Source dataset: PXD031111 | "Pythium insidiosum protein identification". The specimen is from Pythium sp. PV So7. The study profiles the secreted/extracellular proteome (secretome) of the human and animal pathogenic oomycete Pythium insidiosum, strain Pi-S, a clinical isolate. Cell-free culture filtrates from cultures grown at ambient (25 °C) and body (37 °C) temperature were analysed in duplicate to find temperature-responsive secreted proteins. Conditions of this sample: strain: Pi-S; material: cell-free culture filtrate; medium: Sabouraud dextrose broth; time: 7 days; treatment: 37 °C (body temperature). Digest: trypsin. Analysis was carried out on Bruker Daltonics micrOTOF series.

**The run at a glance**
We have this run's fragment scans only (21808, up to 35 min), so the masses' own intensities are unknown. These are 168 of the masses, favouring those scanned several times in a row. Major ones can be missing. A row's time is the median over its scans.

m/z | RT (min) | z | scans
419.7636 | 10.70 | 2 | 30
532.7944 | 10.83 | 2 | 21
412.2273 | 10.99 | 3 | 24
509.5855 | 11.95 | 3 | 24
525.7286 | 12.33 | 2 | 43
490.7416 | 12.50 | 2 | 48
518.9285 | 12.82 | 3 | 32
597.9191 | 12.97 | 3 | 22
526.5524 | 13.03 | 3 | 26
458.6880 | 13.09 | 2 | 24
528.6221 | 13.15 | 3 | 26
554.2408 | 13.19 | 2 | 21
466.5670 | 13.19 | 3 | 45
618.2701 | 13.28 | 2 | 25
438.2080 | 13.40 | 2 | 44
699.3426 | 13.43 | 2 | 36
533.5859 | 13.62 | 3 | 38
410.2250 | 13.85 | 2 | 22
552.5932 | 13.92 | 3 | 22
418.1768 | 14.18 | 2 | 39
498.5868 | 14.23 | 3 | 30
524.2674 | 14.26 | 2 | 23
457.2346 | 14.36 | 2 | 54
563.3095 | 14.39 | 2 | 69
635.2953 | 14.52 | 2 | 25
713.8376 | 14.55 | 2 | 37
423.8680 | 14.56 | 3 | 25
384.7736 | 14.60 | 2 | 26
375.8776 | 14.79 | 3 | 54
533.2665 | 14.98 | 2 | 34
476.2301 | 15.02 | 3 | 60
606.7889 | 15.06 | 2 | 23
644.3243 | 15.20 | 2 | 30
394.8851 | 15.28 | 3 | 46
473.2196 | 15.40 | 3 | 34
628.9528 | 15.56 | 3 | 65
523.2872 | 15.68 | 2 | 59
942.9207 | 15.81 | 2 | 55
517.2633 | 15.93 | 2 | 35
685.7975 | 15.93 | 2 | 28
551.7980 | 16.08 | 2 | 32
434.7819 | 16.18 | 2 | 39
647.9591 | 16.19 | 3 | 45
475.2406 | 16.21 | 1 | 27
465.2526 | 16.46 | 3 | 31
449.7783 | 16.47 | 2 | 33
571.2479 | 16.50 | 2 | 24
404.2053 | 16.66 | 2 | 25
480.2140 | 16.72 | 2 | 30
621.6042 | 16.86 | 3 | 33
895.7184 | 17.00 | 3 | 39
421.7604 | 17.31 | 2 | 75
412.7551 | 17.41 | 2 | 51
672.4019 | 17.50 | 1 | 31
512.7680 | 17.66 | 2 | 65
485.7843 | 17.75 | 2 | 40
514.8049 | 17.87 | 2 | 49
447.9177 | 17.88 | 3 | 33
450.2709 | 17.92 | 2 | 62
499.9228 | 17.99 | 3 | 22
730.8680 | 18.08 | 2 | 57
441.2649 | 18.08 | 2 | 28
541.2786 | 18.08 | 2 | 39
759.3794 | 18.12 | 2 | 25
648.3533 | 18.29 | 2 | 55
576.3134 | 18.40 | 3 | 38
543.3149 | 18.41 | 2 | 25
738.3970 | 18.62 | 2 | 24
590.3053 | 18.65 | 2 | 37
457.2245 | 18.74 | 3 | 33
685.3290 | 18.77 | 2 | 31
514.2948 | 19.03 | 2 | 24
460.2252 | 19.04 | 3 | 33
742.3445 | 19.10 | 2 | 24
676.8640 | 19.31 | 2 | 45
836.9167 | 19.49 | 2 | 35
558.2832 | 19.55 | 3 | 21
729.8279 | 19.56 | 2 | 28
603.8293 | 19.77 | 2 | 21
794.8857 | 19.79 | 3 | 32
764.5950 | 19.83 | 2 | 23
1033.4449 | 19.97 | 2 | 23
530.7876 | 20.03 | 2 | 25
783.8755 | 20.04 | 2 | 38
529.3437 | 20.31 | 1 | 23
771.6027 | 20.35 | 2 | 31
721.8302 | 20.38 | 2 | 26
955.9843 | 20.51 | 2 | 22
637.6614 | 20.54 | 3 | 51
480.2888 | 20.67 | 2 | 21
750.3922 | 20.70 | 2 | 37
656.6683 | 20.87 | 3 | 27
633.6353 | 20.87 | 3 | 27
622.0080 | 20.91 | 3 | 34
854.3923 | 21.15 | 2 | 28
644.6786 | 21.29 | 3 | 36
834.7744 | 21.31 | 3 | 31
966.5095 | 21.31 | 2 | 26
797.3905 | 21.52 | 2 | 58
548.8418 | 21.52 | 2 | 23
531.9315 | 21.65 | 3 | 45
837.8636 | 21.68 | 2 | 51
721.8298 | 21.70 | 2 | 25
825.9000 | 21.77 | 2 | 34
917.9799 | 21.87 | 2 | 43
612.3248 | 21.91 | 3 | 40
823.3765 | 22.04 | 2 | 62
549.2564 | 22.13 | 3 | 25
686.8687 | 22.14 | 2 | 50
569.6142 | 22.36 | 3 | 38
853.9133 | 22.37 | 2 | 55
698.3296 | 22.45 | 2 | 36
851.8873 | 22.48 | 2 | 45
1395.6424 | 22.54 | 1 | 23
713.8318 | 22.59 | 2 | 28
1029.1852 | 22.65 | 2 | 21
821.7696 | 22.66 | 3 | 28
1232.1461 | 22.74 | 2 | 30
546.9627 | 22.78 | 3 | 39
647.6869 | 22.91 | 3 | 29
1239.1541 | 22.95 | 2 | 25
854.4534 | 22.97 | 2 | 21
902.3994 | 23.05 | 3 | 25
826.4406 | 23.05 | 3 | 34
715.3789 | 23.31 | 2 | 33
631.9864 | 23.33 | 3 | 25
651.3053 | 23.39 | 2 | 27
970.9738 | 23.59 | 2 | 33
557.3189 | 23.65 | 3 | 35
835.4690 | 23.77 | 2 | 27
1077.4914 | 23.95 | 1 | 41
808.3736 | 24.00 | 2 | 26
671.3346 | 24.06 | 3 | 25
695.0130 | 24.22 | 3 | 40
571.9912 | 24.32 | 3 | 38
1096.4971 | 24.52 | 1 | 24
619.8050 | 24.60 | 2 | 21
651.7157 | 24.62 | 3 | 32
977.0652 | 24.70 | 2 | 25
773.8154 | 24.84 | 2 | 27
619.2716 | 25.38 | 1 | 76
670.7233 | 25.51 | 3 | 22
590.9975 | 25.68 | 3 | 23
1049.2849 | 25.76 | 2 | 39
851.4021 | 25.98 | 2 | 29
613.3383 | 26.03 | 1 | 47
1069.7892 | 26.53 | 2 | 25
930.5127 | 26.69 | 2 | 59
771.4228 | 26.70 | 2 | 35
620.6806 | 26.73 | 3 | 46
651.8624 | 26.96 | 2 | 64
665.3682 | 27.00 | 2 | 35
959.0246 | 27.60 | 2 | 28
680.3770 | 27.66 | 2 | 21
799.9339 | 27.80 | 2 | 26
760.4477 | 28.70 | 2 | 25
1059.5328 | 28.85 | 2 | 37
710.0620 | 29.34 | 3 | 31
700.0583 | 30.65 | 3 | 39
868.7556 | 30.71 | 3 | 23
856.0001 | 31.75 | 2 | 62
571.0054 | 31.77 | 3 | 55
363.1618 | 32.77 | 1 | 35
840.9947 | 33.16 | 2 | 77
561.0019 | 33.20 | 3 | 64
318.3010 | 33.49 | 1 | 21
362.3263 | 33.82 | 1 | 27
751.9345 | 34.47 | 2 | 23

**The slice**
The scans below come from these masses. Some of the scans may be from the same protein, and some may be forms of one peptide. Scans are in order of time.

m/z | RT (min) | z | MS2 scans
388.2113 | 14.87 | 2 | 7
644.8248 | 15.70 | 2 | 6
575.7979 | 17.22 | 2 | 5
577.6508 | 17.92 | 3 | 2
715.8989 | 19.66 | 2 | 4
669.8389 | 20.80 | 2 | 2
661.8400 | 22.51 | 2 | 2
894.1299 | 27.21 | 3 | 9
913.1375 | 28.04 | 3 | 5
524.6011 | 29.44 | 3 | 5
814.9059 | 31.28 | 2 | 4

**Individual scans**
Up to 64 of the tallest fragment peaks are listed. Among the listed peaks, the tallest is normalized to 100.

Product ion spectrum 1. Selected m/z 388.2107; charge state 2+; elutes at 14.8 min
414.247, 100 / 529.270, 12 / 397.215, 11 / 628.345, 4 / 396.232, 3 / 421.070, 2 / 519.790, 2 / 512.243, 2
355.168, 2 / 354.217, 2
Top hit: VFDPAAR
Conf.: 0.90
Alternative assignments: none found
From: BTB domain-containing protein (P43SY_003440, A0AAD5LDT5, Pythium insidiosum)
Identified fragments: y(4)-17 = 397.22 | y(4) = 414.25 | b(5)-18 = 512.24 | y(5) = 529.27

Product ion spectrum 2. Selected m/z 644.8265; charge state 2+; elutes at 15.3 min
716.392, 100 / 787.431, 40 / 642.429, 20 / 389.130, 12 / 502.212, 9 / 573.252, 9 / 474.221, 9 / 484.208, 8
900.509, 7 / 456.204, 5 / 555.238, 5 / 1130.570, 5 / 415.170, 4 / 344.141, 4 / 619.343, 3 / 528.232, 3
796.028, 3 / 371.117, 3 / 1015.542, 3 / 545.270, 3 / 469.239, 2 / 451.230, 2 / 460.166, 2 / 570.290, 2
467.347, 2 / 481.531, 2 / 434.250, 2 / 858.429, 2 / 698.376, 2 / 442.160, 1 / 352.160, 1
Top hit: SADDLAPGQSVTK
Conf.: 0.99
Alternative assignments: none found
From: TRASH domain-containing protein (P43SY_000639, A0AAD5QCA2, Pythium insidiosum)
Identified fragments: b(4)-18 = 371.12 | b(4) = 389.13 | int. PGQSV = 469.24 | a(5) = 474.22 | b(5)-18 = 484.21 | b(5) = 502.21 | b(6)-18 = 555.24 | int. PGQSVT = 570.29 | b(6) = 573.25 | y(6) = 619.34 | y(7)-18 = 698.38 | y(7) = 716.39 | y(8) = 787.43 | y(9) = 900.51 | y(10) = 1015.54 | y(11) = 1130.57

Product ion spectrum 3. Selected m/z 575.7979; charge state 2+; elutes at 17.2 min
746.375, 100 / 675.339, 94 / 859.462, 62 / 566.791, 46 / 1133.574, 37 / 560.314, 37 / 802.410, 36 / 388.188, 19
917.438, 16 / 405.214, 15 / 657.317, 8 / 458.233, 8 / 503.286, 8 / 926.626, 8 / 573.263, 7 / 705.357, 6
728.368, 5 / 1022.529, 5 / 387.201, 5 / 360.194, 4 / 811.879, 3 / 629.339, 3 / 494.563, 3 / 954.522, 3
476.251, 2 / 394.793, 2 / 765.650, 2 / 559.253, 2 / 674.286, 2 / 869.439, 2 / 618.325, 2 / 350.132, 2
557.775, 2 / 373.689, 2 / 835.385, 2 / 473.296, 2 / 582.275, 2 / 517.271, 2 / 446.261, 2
Top hit: QYLAN(+0.98)GGSLAR
Conf.: 0.99
Alternative assignments: none found
From: glucan 1,4-alpha-glucosidase (P43SY_005952, A0AAD5Q595, Pythium insidiosum)
Identified fragments: y(8)^2 = 373.69 | b(3)-18 = 387.20 | b(3)-17 = 388.19 | b(3) = 405.21 | b(4)-18 = 458.23 | b(4) = 476.25 | y(5) = 503.29 | y(6) = 560.31 | parent-18^2 = 566.79 | b(5)-18 = 573.26 | y(7) = 675.34 | y(8)-18 = 728.37 | y(8) = 746.38 | y(9) = 859.46 | y(10) = 1022.53

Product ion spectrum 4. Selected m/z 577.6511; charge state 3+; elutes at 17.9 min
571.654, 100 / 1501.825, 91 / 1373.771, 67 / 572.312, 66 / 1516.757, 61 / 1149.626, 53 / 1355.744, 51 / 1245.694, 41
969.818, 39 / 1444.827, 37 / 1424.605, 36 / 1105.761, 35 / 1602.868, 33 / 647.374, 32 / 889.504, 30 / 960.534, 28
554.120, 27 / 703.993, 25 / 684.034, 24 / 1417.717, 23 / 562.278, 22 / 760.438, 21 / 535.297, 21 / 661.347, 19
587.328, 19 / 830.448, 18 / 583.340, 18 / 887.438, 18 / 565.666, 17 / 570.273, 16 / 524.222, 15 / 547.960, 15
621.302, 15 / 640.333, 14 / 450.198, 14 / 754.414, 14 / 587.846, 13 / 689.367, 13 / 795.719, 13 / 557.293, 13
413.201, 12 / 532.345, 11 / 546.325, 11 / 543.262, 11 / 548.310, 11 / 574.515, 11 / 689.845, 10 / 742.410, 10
Top hit: AGTGAQATLAEITVKDGK
Conf.: 0.99
Alternative assignments: none found
From: TRASH domain-containing protein (P43SY_000639, A0AAD5QCA2, Pythium insidiosum)
Identified fragments: y(5) = 546.33 | parent-18^3 = 571.65 | y(11)^2 = 587.85 | y(6) = 647.37 | y(15)-18^2 = 742.41 | y(17)^2 = 830.45 | y(8) = 889.50 | y(9) = 960.53 | y(12) = 1245.69 | y(13)-18 = 1355.74 | y(13) = 1373.77 | y(14) = 1444.83 | y(15) = 1501.83 | y(16) = 1602.87

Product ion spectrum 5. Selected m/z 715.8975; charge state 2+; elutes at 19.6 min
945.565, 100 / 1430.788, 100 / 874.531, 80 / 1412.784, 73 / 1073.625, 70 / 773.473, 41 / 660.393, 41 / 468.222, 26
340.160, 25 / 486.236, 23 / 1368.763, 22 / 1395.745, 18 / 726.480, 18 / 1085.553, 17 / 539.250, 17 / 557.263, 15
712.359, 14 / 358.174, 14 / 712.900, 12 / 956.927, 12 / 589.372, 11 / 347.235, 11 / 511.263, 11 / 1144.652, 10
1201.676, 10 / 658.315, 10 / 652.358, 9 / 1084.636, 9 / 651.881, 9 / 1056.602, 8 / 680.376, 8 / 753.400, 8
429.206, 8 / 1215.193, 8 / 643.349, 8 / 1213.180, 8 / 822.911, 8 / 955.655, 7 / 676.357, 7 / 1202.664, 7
Against scan 4, the neutral mass is about 300.15 Da lighter. Shifted by that mass: scan 4's y(9) to 660.39 (y(6) here), y(12) to 945.57 (y(9) here), y(13) to 1073.63 (y(10) here), y(14) to 1144.65 (y(11) here), y(15) to 1201.68 (y(12) here).
Top hit: AGTGAQATLAEITVK
Conf.: 0.99
Alternative assignments: none found
From: TRASH domain-containing protein (P43SY_000639, A0AAD5QCA2, Pythium insidiosum)
Identified fragments: b(5)-18 = 340.16 | y(3) = 347.24 | b(5) = 358.17 | b(6)-18 = 468.22 | b(6) = 486.24 | b(7)-18 = 539.25 | b(7) = 557.26 | y(13)-17^2 = 643.35 | b(8) = 658.32 | y(6) = 660.39 | y(14)^2 = 680.38 | b(9)-18 = 753.40 | y(7) = 773.47 | y(8) = 874.53 | y(9) = 945.57 | y(10)-17 = 1056.60 | y(10) = 1073.63 | y(11) = 1144.65 | y(12) = 1201.68 | parent = 1430.79

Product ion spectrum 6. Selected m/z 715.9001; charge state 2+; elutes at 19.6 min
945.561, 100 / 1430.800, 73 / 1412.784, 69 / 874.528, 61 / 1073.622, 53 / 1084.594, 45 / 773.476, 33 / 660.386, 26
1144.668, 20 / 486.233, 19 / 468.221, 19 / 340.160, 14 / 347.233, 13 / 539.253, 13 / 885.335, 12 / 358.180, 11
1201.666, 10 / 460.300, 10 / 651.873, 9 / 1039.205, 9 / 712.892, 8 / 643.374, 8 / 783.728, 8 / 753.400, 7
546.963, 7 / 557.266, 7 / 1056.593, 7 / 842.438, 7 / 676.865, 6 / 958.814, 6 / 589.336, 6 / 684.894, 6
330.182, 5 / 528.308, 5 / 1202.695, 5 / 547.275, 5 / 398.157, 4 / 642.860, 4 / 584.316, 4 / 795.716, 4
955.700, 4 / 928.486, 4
Same precursor as scan 5 and at about the same time. Shared peaks include scan 5's y(3), y(6), y(7), y(8), y(9), y(10), y(11) and y(12).
Top hit: AGTGAQATLAEITVK
Conf.: 0.99
Alternative assignments: none found
From: TRASH domain-containing protein (P43SY_000639, A0AAD5QCA2, Pythium insidiosum)
Identified fragments: b(5)-18 = 340.16 | y(3) = 347.23 | b(6)-18 = 468.22 | b(6) = 486.23 | y(10)-18^2 = 528.31 | b(7)-18 = 539.25 | b(7) = 557.27 | y(13)-18^2 = 642.86 | y(6)-17 = 643.37 | y(13)^2 = 651.87 | y(6) = 660.39 | b(9)-18 = 753.40 | y(7) = 773.48 | b(10) = 842.44 | y(8) = 874.53 | y(9) = 945.56 | y(10)-17 = 1056.59 | y(10) = 1073.62 | y(11) = 1144.67 | y(12) = 1201.67

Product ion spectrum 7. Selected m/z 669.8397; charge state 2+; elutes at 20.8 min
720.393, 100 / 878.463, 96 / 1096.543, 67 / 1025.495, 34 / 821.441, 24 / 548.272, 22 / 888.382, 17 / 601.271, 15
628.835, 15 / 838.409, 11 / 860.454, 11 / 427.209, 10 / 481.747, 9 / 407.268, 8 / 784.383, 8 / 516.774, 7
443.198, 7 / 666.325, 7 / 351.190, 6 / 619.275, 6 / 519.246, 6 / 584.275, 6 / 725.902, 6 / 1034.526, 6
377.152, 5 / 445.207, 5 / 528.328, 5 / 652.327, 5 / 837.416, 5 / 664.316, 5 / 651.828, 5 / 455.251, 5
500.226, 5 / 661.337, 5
Top hit: EIAM(+15.99)GTPSELFK
Conf.: 0.99
Alternative assignments: none found
From: TRASH domain-containing protein (P43SY_000639, A0AAD5QCA2, Pythium insidiosum)
Identified fragments: int. AM(+15.99)GT = 377.15 | y(3) = 407.27 | b(4)-18 = 443.20 | b(6)-18 = 601.27 | b(6) = 619.28 | b(7)-64 = 652.33 | y(6) = 720.39 | y(7) = 821.44 | y(8)-18 = 860.45 | y(8) = 878.46 | y(9) = 1025.50 | y(10) = 1096.54

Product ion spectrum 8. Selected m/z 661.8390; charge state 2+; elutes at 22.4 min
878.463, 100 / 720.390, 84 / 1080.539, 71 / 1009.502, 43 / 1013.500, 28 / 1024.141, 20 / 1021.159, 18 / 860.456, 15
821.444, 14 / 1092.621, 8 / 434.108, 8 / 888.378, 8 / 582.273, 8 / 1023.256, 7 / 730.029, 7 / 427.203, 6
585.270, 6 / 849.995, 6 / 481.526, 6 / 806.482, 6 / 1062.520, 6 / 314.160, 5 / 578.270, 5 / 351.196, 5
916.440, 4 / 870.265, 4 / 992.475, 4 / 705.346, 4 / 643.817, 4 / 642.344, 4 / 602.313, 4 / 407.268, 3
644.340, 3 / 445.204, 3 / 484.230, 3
Relative to scan 7, the neutral mass is about 16.00 Da lighter. Recurring here: scan 7's y(3), y(6), y(7) and y(8). Moved by the same mass: that scan's y(9) to 1009.50, y(10) to 1080.54.
Top hit: EIAMGTPSELFK
Conf.: 0.99
Alternative assignments: none found
From: TRASH domain-containing protein (P43SY_000639, A0AAD5QCA2, Pythium insidiosum)
Identified fragments: y(3) = 407.27 | b(4)-18 = 427.20 | b(4) = 445.20 | b(5)-18 = 484.23 | b(6)-18 = 585.27 | y(6) = 720.39 | y(7) = 821.44 | y(8)-18 = 860.46 | y(8) = 878.46 | y(9)-17 = 992.48 | y(9) = 1009.50 | y(10)-18 = 1062.52 | y(10) = 1080.54

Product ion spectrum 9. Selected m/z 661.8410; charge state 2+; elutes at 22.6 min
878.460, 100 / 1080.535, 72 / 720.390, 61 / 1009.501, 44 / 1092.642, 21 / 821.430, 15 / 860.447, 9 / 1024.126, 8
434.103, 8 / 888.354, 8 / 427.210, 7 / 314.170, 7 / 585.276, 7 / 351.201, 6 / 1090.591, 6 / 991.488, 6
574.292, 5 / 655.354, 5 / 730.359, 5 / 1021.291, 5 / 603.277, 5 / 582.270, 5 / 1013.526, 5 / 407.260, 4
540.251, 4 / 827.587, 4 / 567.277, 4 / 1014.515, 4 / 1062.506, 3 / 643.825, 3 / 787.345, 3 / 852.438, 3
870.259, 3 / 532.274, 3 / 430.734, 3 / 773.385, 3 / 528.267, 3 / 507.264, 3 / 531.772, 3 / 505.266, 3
Same precursor as scan 8 and at about the same time. The peaks in common include scan 8's y(3), y(6), y(7), y(8), y(9) and y(10).
Top hit: EIAMGTPSELFK
Conf.: 0.99
Alternative assignments: none found
From: TRASH domain-containing protein (P43SY_000639, A0AAD5QCA2, Pythium insidiosum)
Identified fragments: b(3) = 314.17 | y(3) = 407.26 | b(6) = 603.28 | y(6) = 720.39 | y(7) = 821.43 | y(8)-18 = 860.45 | y(8) = 878.46 | y(9)-18 = 991.49 | y(9) = 1009.50 | y(10) = 1080.54

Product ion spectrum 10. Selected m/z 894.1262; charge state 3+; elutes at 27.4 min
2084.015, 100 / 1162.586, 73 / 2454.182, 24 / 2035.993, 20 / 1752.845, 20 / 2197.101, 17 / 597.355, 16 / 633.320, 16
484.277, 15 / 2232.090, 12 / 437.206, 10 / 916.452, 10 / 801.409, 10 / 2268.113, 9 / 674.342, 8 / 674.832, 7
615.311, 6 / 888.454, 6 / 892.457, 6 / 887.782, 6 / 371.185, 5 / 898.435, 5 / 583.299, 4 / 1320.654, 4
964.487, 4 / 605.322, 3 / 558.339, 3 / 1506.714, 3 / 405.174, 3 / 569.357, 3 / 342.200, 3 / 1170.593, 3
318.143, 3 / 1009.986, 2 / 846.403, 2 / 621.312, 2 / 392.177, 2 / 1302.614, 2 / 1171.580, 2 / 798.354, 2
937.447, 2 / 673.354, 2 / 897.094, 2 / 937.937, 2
Top hit: LLDAAIPLGVVHGDLNDGLFSASDDR
Conf.: 0.55
Alternative assignments: something else (0.45)
From: glucan 1,4-alpha-glucosidase (P43SY_005952, A0AAD5Q595, Pythium insidiosum), if the peptide is right
Identified fragments: b(3) = 342.20 | y(3) = 405.17 | b(5) = 484.28 | b(6) = 597.36 | parent-17^3 = 888.45 | y(18)^2 = 937.45 | y(20) = 2084.02 | y(21) = 2197.10 | y(22) = 2268.11 | y(24) = 2454.18

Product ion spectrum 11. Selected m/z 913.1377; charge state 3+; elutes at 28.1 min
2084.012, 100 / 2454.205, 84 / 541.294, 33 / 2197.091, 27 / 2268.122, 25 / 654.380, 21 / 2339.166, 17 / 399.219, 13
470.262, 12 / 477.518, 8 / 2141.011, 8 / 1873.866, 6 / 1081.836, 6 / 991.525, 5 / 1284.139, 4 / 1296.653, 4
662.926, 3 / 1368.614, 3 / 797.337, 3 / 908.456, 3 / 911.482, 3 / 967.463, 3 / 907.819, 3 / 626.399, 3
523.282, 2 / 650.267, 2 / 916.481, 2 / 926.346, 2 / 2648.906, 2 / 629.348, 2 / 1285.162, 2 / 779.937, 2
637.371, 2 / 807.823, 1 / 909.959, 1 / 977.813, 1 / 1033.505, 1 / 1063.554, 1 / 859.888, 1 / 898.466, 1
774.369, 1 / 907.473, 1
Top hit: (+57.02)-LLDAAIPLGVVHGDLNDGLFSASDDR
Conf.: 0.40
Alternative assignments: something else (0.60)
From: glucan 1,4-alpha-glucosidase (P43SY_005952, A0AAD5Q595, Pythium insidiosum), if the peptide is right
Identified fragments: b(3) = 399.22 | b(4) = 470.26 | b(5)-18 = 523.28 | b(5) = 541.29 | y(6) = 650.27 | b(6) = 654.38 | y(7) = 797.34 | parent-17^3 = 907.47 | y(9) = 967.46 | y(20)-18^2 = 1033.51 | y(25)^2 = 1284.14 | y(18) = 1873.87 | y(20) = 2084.01 | y(21) = 2197.09 | y(22) = 2268.12 | y(23) = 2339.17 | y(24) = 2454.21

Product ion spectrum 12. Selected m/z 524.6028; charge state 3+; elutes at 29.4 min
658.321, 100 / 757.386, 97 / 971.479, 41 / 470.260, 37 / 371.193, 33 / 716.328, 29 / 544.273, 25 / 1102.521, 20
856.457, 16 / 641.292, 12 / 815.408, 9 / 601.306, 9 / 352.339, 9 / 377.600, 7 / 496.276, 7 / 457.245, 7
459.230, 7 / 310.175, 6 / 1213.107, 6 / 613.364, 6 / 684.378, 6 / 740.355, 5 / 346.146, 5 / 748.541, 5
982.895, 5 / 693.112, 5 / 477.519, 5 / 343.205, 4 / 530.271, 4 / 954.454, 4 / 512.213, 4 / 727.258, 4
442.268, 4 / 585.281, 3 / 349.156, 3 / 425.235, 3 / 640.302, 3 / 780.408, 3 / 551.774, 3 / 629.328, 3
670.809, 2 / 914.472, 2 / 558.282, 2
Top hit: DAALVMDVVNSFYK
Conf.: 0.99
Alternative assignments: none found
From: glucan 1,4-alpha-glucosidase (P43SY_005952, A0AAD5Q595, Pythium insidiosum)
Identified fragments: y(2) = 310.18 | int. VMD = 346.15 | b(4) = 371.19 | a(5) = 442.27 | y(3) = 457.25 | int. LVMD = 459.23 | b(5) = 470.26 | int. NSFY = 512.21 | y(4) = 544.27 | y(9)^2 = 551.77 | b(6) = 601.31 | y(5)-18 = 640.30 | y(5)-17 = 641.29 | y(5) = 658.32 | b(7) = 716.33 | y(6)-17 = 740.36 | y(6) = 757.39 | b(8) = 815.41 | y(7) = 856.46 | b(9) = 914.47 | y(8)-17 = 954.45 | y(8) = 971.48 | y(9) = 1102.52

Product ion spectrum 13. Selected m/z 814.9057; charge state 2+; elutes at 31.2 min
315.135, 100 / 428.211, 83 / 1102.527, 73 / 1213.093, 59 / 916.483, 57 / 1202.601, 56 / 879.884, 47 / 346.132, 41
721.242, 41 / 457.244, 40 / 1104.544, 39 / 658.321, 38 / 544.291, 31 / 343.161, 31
Top hit: (+57.02)-DAALVMDVVNSFYK
Conf.: 0.35
Alternative assignments: something else (0.65)
From: glucan 1,4-alpha-glucosidase (P43SY_005952, A0AAD5Q595, Pythium insidiosum), if the peptide is right
Identified fragments: b(3) = 315.14 | b(4) = 428.21 | y(3) = 457.24 | b(6) = 658.32 | y(9) = 1102.53

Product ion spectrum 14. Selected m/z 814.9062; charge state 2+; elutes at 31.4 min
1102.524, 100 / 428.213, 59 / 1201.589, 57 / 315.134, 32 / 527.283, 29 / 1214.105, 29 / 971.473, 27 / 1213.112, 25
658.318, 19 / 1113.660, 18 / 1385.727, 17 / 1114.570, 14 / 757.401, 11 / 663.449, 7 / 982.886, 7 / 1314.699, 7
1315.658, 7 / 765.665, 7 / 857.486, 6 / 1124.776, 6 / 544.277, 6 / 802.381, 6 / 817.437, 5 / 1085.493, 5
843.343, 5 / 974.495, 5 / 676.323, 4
Against scan 12, this peptide measures about 57.01 Da heavier. The peaks in common include scan 12's y(4), y(6) and y(9). Moved by the same mass: scan 12's b(4) to 428.21, b(5) to 527.28, b(6) to 658.32, b(9) to 971.47.
Top hit: (+57.02)-DAALVMDVVNSFYK
Conf.: 0.70
Alternative assignments: something else (0.30)
From: glucan 1,4-alpha-glucosidase (P43SY_005952, A0AAD5Q595, Pythium insidiosum), if the peptide is right
Identified fragments: b(3) = 315.13 | b(4) = 428.21 | b(5) = 527.28 | y(4) = 544.28 | b(6) = 658.32 | y(6) = 757.40 | b(9) = 971.47 | y(9)-17 = 1085.49 | y(9) = 1102.52 | y(10) = 1201.59 | y(11) = 1314.70 | y(12) = 1385.73

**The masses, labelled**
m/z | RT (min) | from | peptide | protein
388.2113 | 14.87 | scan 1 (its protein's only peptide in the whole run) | VFDPAAR | BTB domain-containing protein (A0AAD5LDT5) (rests on one peptide)
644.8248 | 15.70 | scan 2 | SADDLAPGQSVTK | TRASH domain-containing protein (A0AAD5QCA2)
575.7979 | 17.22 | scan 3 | QYLAN(+0.98)GGSLAR | glucan 1,4-alpha-glucosidase (A0AAD5Q595)
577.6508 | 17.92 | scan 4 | AGTGAQATLAEITVKDGK | TRASH domain-containing protein (A0AAD5QCA2)
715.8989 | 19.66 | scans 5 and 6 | AGTGAQATLAEITVK | TRASH domain-containing protein (A0AAD5QCA2)
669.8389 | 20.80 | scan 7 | EIAM(+15.99)GTPSELFK | TRASH domain-containing protein (A0AAD5QCA2)
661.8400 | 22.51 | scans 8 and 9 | EIAMGTPSELFK | TRASH domain-containing protein (A0AAD5QCA2)
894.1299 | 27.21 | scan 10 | LLDAAIPLGVVHGDLNDGLFSASDDR (uncertain) | glucan 1,4-alpha-glucosidase (A0AAD5Q595), if the peptide is right
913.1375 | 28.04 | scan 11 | (+57.02)-LLDAAIPLGVVHGDLNDGLFSASDDR (only a guess) | glucan 1,4-alpha-glucosidase (A0AAD5Q595), if the peptide is right
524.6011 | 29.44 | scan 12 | DAALVMDVVNSFYK | glucan 1,4-alpha-glucosidase (A0AAD5Q595)
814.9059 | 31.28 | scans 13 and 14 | (+57.02)-DAALVMDVVNSFYK (uncertain) | glucan 1,4-alpha-glucosidase (A0AAD5Q595), if the peptide is right

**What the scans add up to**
- Scans 2, 4, 5, 6, 7, 8 and 9: 4 peptides of TRASH domain-containing protein (P43SY_000639, A0AAD5QCA2, Pythium insidiosum). These scans cover residues 51-93 of its 529 residues.
- Scans 3 and 12: 2 peptides of glucan 1,4-alpha-glucosidase (P43SY_005952, A0AAD5Q595, Pythium insidiosum). These scans cover residues 222-235 and 301-311 of its 639 residues. Scans 10, 11, 13 and 14 may belong here too.